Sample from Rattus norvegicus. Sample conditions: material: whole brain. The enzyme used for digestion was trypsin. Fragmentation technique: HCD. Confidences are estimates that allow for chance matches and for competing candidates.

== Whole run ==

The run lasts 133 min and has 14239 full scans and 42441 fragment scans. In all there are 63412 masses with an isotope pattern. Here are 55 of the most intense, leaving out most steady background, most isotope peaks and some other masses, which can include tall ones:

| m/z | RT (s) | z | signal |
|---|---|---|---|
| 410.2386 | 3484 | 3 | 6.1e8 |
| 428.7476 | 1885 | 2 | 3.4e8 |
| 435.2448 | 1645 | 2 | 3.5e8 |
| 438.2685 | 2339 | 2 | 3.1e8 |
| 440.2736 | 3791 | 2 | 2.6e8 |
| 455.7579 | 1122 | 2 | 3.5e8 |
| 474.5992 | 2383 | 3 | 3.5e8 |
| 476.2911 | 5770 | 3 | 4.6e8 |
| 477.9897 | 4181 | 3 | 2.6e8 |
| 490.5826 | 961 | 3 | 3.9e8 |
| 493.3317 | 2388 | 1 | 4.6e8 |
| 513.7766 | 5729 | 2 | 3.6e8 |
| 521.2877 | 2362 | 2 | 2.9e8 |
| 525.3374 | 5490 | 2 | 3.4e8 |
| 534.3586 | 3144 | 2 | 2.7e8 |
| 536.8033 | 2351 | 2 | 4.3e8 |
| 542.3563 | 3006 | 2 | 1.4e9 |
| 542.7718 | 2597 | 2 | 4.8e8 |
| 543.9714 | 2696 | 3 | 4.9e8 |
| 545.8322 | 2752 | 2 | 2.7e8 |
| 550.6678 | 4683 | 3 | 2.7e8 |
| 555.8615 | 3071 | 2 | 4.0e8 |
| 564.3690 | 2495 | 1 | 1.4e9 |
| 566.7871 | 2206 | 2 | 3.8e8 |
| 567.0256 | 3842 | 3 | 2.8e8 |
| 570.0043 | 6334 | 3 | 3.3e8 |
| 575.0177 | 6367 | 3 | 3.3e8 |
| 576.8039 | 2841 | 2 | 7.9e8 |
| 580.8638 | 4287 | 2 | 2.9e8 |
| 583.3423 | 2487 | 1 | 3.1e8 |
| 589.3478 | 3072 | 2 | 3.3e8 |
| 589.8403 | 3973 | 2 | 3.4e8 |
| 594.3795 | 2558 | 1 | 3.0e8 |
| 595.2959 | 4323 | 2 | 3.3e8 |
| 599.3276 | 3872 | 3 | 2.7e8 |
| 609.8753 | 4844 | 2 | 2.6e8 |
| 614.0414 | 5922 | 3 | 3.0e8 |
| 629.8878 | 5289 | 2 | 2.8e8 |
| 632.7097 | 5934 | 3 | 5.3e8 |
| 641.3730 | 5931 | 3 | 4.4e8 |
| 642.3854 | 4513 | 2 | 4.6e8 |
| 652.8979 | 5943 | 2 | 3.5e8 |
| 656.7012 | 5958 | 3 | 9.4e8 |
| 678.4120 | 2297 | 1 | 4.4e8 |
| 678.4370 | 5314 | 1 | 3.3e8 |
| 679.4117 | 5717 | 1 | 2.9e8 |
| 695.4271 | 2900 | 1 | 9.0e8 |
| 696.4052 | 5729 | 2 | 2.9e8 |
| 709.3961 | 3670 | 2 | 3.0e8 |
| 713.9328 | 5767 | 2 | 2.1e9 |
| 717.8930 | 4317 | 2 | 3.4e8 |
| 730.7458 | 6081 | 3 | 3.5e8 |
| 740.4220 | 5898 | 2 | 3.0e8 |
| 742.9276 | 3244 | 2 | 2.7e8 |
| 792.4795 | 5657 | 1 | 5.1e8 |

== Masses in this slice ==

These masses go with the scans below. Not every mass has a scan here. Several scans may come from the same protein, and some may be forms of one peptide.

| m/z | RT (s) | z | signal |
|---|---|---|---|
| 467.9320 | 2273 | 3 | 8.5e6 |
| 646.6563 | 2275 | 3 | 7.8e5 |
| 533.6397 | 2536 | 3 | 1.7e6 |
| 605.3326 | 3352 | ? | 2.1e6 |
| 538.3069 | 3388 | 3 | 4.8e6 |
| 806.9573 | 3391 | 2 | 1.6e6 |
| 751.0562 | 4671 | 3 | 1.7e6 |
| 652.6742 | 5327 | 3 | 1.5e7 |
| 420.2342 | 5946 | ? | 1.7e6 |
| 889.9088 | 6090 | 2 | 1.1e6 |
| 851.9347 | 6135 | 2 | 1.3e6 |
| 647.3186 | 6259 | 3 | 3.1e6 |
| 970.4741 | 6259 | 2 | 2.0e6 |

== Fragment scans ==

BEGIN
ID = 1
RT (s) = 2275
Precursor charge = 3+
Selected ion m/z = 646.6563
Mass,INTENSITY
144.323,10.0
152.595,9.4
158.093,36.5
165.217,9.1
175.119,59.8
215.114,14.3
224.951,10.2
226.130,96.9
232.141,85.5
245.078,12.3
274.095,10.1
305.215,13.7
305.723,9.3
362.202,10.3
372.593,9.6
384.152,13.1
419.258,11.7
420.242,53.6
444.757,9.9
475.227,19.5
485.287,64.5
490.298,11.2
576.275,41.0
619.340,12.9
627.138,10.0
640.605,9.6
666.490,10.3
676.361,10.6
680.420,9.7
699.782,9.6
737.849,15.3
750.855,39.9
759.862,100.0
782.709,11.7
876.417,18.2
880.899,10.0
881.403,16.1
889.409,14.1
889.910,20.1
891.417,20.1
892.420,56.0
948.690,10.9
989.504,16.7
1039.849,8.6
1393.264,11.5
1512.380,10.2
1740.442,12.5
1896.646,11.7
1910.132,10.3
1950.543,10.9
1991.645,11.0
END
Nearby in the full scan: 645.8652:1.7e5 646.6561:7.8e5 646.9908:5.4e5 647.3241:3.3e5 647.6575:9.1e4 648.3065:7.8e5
Marked peaks: 175.119 (y1 +R); 232.141 (y2 +G); 475.227 (y5 +GGE); 576.275 (y6 +T); 876.417 (y9 +ATQ); 989.504 (y10 +L); 759.862 (y14++); 420.242 (b1 +(tmtpro)-D); 158.093 (y1-NH3); 215.114 (y2-NH3); 750.855 (y14-H2O++); 245.078 (int. DE); 305.215 (tag ion)
Best candidate: (tmtpro)-DERDELATQTGGEGR, 99%

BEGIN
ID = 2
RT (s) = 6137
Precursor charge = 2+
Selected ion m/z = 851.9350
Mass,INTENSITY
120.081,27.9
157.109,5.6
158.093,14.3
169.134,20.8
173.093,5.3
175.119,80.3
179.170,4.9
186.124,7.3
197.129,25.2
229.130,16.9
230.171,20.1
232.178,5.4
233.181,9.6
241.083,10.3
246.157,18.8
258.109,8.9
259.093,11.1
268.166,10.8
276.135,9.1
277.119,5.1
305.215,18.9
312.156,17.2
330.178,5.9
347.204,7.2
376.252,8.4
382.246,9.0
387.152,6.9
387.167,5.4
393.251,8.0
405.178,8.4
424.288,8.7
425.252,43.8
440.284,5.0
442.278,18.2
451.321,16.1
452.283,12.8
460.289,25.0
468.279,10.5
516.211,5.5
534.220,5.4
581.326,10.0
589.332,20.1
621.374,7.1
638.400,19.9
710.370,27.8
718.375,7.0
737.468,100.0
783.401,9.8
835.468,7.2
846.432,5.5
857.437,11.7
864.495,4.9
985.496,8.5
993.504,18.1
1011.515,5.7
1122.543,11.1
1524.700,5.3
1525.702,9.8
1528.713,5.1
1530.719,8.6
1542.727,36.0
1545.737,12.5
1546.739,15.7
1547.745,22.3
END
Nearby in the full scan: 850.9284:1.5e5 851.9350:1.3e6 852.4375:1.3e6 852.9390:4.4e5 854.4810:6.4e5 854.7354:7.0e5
Marked peaks: 175.119 (y1 +R); 246.157 (y2 +A); 347.204 (y3 +T); 460.289 (y4 +L); 589.332 (y5 +E); 718.375 (y6 +E); 846.432 (y7 +Q); 993.504 (y8 +F); 1122.543 (y9 +E); 452.283 (b1 +(tmtpro)-F); 581.326 (b2 +E); 710.370 (b3 +E); 857.437 (b4 +F); 985.496 (b5 +Q); 157.109 (y1-H2O); 158.093 (y1-NH3); 229.130 (y2-NH3); 330.178 (y3-NH3); 442.278 (y4-H2O); 424.288 (a1); 387.152 (int. QEE); 387.167 (int. EFQ-H2O); 405.178 (int. EFQ); 534.220 (int. EEFQ); 120.081 (F immonium); 305.215 (tag ion)
Best candidate: (tmtpro)-FEEFQEELTAR, 99%

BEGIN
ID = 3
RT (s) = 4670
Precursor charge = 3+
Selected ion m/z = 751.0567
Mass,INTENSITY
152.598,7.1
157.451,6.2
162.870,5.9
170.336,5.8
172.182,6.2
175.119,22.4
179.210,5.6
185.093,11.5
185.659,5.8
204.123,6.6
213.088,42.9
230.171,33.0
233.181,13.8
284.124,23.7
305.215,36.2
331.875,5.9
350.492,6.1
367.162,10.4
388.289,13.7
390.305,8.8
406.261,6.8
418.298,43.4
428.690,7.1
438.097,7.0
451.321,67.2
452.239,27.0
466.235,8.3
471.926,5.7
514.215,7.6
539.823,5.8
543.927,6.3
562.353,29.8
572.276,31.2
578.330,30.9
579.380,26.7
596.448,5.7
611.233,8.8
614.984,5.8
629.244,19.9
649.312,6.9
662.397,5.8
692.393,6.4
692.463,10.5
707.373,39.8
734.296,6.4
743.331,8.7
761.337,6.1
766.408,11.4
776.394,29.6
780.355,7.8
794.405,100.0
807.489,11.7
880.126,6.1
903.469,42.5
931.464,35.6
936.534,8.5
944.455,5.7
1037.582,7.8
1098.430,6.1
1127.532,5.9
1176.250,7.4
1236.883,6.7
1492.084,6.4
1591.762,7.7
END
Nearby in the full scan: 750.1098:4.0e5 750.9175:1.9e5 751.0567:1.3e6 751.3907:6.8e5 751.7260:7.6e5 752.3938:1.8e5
Marked peaks: 451.321 (y1 +K(tmtpro)); 579.380 (y2 +Q); 692.463 (y3 +L); 807.489 (y4 +D); 936.534 (y5 +E); 1037.582 (y6 +T); 418.298 (b1 +(tmtpro)-L); 578.330 (b2 +C(cam)); 707.373 (b3 +E); 794.405 (b4 +S); 931.464 (b5 +H); 466.235 (b5++); 572.276 (b7++ +PD); 780.355 (b11++); 562.353 (y2-NH3); 776.394 (b4-H2O); 649.312 (b9-H2O++); 390.305 (a1); 766.408 (a4); 903.469 (a5); 185.093 (int. PD-CO); 213.088 (int. PD); 284.124 (int. PDA); 514.215 (int. PDATE); 629.244 (int. PDATED); 305.215 (tag ion)
Best candidate: (tmtpro)-LC(cam)ESHPDATEDLQK(tmtpro), 99%

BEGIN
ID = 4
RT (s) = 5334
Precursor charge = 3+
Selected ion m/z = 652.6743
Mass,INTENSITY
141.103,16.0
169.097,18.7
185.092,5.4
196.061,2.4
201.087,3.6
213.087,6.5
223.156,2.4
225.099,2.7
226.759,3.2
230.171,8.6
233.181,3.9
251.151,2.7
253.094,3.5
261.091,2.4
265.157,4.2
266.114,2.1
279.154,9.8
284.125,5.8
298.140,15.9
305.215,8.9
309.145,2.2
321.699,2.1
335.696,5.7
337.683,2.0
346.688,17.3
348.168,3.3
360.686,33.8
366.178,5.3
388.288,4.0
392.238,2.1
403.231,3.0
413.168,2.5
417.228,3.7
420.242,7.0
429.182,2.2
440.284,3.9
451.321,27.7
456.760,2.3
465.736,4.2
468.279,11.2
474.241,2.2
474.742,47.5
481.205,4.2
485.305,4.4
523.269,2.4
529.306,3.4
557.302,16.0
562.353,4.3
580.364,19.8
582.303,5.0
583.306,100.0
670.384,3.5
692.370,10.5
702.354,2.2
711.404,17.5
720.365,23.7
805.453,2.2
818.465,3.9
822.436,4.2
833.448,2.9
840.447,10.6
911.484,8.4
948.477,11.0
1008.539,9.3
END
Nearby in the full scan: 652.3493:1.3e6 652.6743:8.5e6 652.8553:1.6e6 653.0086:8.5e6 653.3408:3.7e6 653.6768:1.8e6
Marked peaks: 451.321 (y1 +K(tmtpro)); 580.364 (y2 +E); 711.404 (y3 +M); 840.447 (y4 +E); 911.484 (y5 +A); 1008.539 (y6 +P); 468.279 (b1 +(tmtpro)-Y); 583.306 (b2 +D); 720.365 (b3 +H); 360.686 (b3++); 833.448 (b4 +L); 417.228 (b4++); 948.477 (b5 +D); 474.742 (b5++); 523.269 (b6++ +P); 562.353 (y2-H2O); 822.436 (y4-H2O); 702.354 (b3-H2O); 465.736 (b5-H2O++); 440.284 (a1); 692.370 (a3); 805.453 (a4); 141.103 (int. PA-CO); 169.097 (int. PA); 185.092 (int. DP-CO); 201.087 (int. AE); 213.087 (int. DP); 223.156 (int. HL-CO); 225.099 (int. DH-CO); 251.151 (int. HL); 253.094 (int. DH); 261.091 (int. EM); 284.125 (int. DPA); 298.140 (int. PAE); 366.178 (int. DHL); 413.168 (int. DPAE); 429.182 (int. PAEM); 481.205 (int. DHLD); 305.215 (tag ion)
Best candidate: (tmtpro)-YDHLDPAEMEK(tmtpro), 99%

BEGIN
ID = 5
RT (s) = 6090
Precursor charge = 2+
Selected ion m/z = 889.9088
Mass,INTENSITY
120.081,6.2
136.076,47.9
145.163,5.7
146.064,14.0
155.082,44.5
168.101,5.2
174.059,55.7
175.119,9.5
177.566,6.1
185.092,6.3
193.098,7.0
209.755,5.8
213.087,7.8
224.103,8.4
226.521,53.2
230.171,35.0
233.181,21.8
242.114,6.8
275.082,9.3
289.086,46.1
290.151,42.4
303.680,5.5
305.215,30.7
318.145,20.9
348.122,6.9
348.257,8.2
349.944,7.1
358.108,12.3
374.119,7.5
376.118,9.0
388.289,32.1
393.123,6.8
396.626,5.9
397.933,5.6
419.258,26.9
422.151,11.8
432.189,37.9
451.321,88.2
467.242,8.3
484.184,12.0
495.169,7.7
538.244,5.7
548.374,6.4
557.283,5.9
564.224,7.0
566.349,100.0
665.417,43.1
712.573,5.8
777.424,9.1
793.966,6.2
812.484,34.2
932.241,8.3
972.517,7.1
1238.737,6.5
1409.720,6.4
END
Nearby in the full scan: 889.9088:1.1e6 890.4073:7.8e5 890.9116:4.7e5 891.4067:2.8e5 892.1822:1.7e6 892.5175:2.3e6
Marked peaks: 451.321 (y1 +K(tmtpro)); 566.349 (y2 +D); 665.417 (y3 +V); 812.484 (y4 +F); 972.517 (y5 +C(cam)); 174.059 (b1 +(ac)-M); 289.086 (b2 +D); 376.118 (b3 +S); 358.108 (b3-H2O); 146.064 (a1); 348.122 (a3); 155.082 (int. PG); 185.092 (int. SP); 224.103 (int. SPG-H2O); 242.114 (int. SPG); 275.082 (int. NC(cam)); 318.145 (int. PGY); 422.151 (int. NC(cam)F); 432.189 (int. PGYN); 495.169 (int. GYNC(cam)); 120.081 (F immonium); 136.076 (Y immonium); 305.215 (tag ion)
Best candidate: (ac)-MDSPGYNC(cam)FVDK(tmtpro), 99%

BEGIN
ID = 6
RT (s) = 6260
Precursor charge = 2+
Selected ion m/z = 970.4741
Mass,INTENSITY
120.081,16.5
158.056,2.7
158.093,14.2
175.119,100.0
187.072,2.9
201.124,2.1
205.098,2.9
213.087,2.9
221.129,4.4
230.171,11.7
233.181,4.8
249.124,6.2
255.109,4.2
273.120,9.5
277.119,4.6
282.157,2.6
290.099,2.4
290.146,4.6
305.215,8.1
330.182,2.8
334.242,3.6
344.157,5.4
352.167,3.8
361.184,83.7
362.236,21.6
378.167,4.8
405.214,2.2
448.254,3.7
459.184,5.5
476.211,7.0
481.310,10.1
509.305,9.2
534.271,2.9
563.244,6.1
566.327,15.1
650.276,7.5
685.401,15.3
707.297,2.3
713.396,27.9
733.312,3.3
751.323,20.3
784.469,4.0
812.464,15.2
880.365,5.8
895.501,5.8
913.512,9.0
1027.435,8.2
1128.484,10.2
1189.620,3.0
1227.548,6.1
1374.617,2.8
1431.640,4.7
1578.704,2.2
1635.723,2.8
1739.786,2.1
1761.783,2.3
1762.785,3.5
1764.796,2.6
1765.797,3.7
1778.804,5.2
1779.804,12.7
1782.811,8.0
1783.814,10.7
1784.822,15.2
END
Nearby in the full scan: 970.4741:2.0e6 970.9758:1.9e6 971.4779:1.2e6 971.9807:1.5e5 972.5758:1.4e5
Marked peaks: 175.119 (y1 +R); 290.146 (y2 +D); 361.184 (y3 +A); 476.211 (y4 +D); 563.244 (y5 +S); 650.276 (y6 +S); 751.323 (y7 +T); 880.365 (y8 +E); 1027.435 (y9 +F); 1128.484 (y10 +T); 1227.548 (y11 +V); 1374.617 (y12 +F); 1431.640 (y13 +G); 1578.704 (y14 +F); 362.236 (b1 +(tmtpro)-G); 509.305 (b2 +F); 566.327 (b3 +G); 713.396 (b4 +F); 812.464 (b5 +V); 913.512 (b6 +T); 1189.620 (b8 +FE); 158.093 (y1-NH3); 273.120 (y2-NH3); 344.157 (y3-NH3); 459.184 (y4-NH3); 733.312 (y7-H2O); 895.501 (b6-H2O); 334.242 (a1); 481.310 (a2); 685.401 (a4); 784.469 (a5); 187.072 (int. DA); 201.124 (int. VT); 205.098 (int. FG); 221.129 (int. TF-CO); 249.124 (int. TF); 277.119 (int. FE); 290.099 (int. SSD); 352.167 (int. FGF); 378.167 (int. TFE); 405.214 (int. GFVT); 120.081 (F immonium); 305.215 (tag ion)
Best candidate: (tmtpro)-GFGFVTFETSSDADR, 99%

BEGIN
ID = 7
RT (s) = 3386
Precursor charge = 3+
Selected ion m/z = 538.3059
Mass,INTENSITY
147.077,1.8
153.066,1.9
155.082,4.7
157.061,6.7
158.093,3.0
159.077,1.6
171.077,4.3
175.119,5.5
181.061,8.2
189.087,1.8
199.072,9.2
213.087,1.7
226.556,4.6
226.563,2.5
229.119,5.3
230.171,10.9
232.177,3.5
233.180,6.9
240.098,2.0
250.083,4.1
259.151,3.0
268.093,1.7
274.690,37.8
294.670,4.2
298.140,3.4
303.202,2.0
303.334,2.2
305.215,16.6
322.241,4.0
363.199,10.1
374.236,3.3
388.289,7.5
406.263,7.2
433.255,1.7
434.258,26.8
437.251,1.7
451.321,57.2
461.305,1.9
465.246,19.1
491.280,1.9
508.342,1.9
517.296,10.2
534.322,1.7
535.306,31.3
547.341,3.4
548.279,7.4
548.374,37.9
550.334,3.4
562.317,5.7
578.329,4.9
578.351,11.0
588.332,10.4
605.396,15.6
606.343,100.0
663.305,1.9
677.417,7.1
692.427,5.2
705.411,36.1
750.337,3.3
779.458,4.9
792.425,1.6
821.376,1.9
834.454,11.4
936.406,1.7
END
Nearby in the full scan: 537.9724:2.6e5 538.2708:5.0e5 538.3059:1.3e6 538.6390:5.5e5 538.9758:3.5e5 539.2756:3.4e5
Marked peaks: 451.321 (y1 +K(tmtpro)); 548.374 (y2 +P); 274.690 (y2++); 605.396 (y3 +G); 303.202 (y3++); 692.427 (y4 +S); 779.458 (y5 +S); 434.258 (b1 +(tmtpro)-E); 535.306 (b2 +T); 606.343 (b3 +A); 705.411 (b4 +V); 834.454 (b5 +E); 517.296 (b2-H2O); 588.332 (b3-H2O); 406.263 (a1); 578.351 (a3); 677.417 (a4); 155.082 (int. GP); 229.119 (int. VE); 305.215 (tag ion)
Best candidate: (tmtpro)-ETAVESSGPK(tmtpro), 99%

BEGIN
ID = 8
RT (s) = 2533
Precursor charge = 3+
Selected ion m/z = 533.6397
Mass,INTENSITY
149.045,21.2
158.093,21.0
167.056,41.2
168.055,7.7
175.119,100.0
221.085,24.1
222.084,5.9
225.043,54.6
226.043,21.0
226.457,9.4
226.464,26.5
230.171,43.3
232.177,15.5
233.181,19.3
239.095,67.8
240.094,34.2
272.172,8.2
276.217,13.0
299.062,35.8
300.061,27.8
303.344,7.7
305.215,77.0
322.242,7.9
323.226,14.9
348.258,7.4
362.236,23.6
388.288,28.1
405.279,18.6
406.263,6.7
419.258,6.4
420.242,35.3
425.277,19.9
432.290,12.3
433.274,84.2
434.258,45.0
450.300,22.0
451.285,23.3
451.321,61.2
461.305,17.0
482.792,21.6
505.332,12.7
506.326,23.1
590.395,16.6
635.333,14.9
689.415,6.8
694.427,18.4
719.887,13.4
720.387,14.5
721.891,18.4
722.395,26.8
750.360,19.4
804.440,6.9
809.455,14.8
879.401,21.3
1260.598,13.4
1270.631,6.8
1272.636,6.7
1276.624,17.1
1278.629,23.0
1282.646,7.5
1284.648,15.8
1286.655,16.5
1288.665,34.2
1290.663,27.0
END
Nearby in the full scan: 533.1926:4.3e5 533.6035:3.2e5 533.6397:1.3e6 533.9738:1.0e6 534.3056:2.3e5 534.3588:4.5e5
Marked peaks: 175.119 (y1 +R); 425.277 (y4++ +EIK(tmtpro)); 482.792 (y5++ +D); 362.236 (b1 +(tmtpro)-G); 433.274 (b2 +A); 635.333 (b4 +SD); 750.360 (b5 +D); 879.401 (b6 +E); 158.093 (y1-NH3); 590.395 (y2-NH3); 405.279 (a2); 305.215 (tag ion)
Best candidate: (tmtpro)-GASDDEIK(tmtpro)R, 85%; or none of these, 15%

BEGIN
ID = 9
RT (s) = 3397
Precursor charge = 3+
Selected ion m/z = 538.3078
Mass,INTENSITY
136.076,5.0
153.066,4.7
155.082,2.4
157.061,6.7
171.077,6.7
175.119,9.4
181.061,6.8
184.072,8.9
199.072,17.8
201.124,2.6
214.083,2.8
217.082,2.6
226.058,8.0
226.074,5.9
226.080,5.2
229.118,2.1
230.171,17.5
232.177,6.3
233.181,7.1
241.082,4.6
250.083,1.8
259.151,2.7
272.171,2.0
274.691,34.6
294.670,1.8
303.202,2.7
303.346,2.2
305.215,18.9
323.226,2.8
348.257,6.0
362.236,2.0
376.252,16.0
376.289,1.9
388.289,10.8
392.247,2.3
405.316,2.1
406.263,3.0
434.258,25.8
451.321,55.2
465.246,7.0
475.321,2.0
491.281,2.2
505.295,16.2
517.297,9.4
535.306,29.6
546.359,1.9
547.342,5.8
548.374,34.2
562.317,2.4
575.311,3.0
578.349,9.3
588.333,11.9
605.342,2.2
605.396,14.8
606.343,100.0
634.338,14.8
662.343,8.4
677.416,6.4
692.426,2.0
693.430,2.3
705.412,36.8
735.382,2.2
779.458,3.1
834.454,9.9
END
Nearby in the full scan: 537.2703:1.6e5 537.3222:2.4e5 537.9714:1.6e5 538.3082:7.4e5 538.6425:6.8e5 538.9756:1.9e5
Same precursor as scan 7 and at about the same time. The peaks in common include that scan's b5, y1, y2, y2++, y3, y3++, y4 and y5.
Marked peaks: 451.321 (y1 +K(tmtpro)); 548.374 (y2 +P); 274.691 (y2++); 605.396 (y3 +G); 303.202 (y3++); 692.426 (y4 +S); 779.458 (y5 +S); 434.258 (b1 +(tmtpro)-E); 535.306 (b2 +T); 606.343 (b3 +A); 705.412 (b4 +V); 834.454 (b5 +E); 517.297 (b2-H2O); 588.333 (b3-H2O); 406.263 (a1); 578.349 (a3); 677.416 (a4); 155.082 (int. GP); 199.072 (int. ES-H2O); 201.124 (int. VE-CO); 217.082 (int. ES); 229.118 (int. VE); 305.215 (tag ion)
Best candidate: (tmtpro)-ETAVESSGPK(tmtpro), 99%

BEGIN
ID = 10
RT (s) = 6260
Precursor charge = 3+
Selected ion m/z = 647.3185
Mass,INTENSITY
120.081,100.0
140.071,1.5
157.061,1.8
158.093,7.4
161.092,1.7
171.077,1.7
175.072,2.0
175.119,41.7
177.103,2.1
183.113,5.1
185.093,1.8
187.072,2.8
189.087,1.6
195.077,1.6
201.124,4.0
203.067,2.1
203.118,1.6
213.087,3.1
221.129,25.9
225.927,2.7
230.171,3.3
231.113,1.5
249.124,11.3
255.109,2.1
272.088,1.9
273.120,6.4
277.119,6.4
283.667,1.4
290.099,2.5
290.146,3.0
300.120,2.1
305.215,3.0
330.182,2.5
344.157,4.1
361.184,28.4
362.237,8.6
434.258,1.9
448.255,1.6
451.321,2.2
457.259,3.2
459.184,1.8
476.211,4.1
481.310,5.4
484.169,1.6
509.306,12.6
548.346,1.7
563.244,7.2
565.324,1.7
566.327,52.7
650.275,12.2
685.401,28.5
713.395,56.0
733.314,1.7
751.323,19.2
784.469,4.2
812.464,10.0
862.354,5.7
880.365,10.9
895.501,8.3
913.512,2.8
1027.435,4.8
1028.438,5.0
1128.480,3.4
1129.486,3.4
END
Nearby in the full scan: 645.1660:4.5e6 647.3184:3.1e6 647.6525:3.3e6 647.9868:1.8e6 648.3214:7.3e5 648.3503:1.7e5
The same neutral mass as scan 6, in a different charge state and at about the same time. The peaks in common include that scan's y3, y4, y5, y6, y7, y8, y9 and y10.
Marked peaks: 175.119 (y1 +R); 290.146 (y2 +D); 361.184 (y3 +A); 476.211 (y4 +D); 563.244 (y5 +S); 650.275 (y6 +S); 751.323 (y7 +T); 880.365 (y8 +E); 1027.435 (y9 +F); 1128.480 (y10 +T); 362.237 (b1 +(tmtpro)-G); 509.306 (b2 +F); 566.327 (b3 +G); 713.395 (b4 +F); 812.464 (b5 +V); 913.512 (b6 +T); 158.093 (y1-NH3); 273.120 (y2-NH3); 344.157 (y3-NH3); 459.184 (y4-NH3); 733.314 (y7-H2O); 862.354 (y8-H2O); 895.501 (b6-H2O); 481.310 (a2); 685.401 (a4); 784.469 (a5); 157.061 (int. SS-H2O); 161.092 (int. TS-CO); 171.077 (int. TS-H2O); 175.072 (int. SS); 183.113 (int. VT-H2O); 187.072 (int. DA); 189.087 (int. TS); 201.124 (int. VT); 203.067 (int. SD); 221.129 (int. TF-CO); 231.113 (int. TF-H2O); 249.124 (int. TF); 272.088 (int. SSD-H2O); 277.119 (int. FE); 290.099 (int. SSD); 120.081 (F immonium); 305.215 (tag ion); 1028.438 (y9 iso1); 1129.486 (y10 iso1)
Best candidate: (tmtpro)-GFGFVTFETSSDADR, 99%

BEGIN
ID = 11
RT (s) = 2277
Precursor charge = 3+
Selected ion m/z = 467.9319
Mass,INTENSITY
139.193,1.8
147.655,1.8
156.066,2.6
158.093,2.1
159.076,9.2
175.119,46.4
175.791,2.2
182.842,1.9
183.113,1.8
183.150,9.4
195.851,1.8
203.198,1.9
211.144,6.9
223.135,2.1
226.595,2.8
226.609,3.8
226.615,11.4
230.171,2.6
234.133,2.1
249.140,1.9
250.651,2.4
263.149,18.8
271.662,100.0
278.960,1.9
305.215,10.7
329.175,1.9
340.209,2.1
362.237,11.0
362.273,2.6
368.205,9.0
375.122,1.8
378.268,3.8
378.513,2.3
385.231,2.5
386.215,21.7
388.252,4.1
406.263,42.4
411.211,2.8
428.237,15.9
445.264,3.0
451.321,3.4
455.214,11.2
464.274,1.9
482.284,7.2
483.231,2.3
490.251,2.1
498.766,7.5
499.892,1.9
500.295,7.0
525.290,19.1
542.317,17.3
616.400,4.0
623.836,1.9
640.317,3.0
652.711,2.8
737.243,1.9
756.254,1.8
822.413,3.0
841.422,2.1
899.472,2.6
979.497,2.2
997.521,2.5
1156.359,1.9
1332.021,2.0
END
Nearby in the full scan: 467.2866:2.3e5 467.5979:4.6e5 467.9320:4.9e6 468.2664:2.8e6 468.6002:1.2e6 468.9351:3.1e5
Marked peaks: 175.119 (y1 +R); 445.264 (y3 +NR); 223.135 (y3++); 542.317 (y4 +P); 271.662 (y4++); 329.175 (y5++ +D); 899.472 (y7 +LE); 498.766 (y8++ +P); 406.263 (b1 +(tmtpro)-T); 616.400 (b3 +PL); 158.093 (y1-NH3); 428.237 (y3-NH3); 525.290 (y4-NH3); 263.149 (y4-NH3++); 640.317 (y5-NH3); 979.497 (y8-NH3); 490.251 (y8-NH3++); 378.268 (a1); 183.150 (int. PL-CO); 211.144 (int. PL); 368.205 (int. PNR); 455.214 (int. PLED); 483.231 (int. DPNR); 305.215 (tag ion)
Best candidate: (tmtpro)-TPLEDPNRR, 99%

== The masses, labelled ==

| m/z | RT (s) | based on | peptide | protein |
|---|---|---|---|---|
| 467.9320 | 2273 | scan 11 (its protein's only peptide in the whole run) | (tmtpro)-TPLEDPNRR | Phkb (rests on one peptide) |
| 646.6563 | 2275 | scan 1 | (tmtpro)-DERDELATQTGGEGR | Rbfox1 |
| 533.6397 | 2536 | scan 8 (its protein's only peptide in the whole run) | (tmtpro)-GASDDEIK(tmtpro)R | DnaJ (Hsp40) homolog, subfamily B, member 1 (Predicted), isoform CRA_a (A6IYD8) (rests on one peptide) |
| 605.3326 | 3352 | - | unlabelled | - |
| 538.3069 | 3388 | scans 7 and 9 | (tmtpro)-ETAVESSGPK(tmtpro) | Spta1 |
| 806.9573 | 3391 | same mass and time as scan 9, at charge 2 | (tmtpro)-ETAVESSGPK(tmtpro) | Spta1 |
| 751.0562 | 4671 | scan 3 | (tmtpro)-LC(cam)ESHPDATEDLQK(tmtpro) | Spta1 |
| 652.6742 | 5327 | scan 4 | (tmtpro)-YDHLDPAEMEK(tmtpro) | Hspa4l |
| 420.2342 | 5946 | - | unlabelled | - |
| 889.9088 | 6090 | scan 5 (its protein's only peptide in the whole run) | (ac)-MDSPGYNC(cam)FVDK(tmtpro) | Tbc1d24 (rests on one peptide) |
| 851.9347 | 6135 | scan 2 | (tmtpro)-FEEFQEELTAR | Spta1 |
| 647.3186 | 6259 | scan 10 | (tmtpro)-GFGFVTFETSSDADR | a variant or close relative of Rbfox1 |
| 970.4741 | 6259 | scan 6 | (tmtpro)-GFGFVTFETSSDADR | a variant or close relative of Rbfox1 |

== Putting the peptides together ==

- Scans 1, 6 and 10: 2 peptides of RNA binding protein fox-1 homolog 1 (Rbfox1, A0A8I5ZK82) or of its close relatives.
- Scans 2, 3, 7 and 9: 3 peptides of Spectrin alpha chain, erythrocytic 1 (Spta1, D4A678). These scans cover residues 6-15, 198-208 and 1247-1260 of its 2415 residues.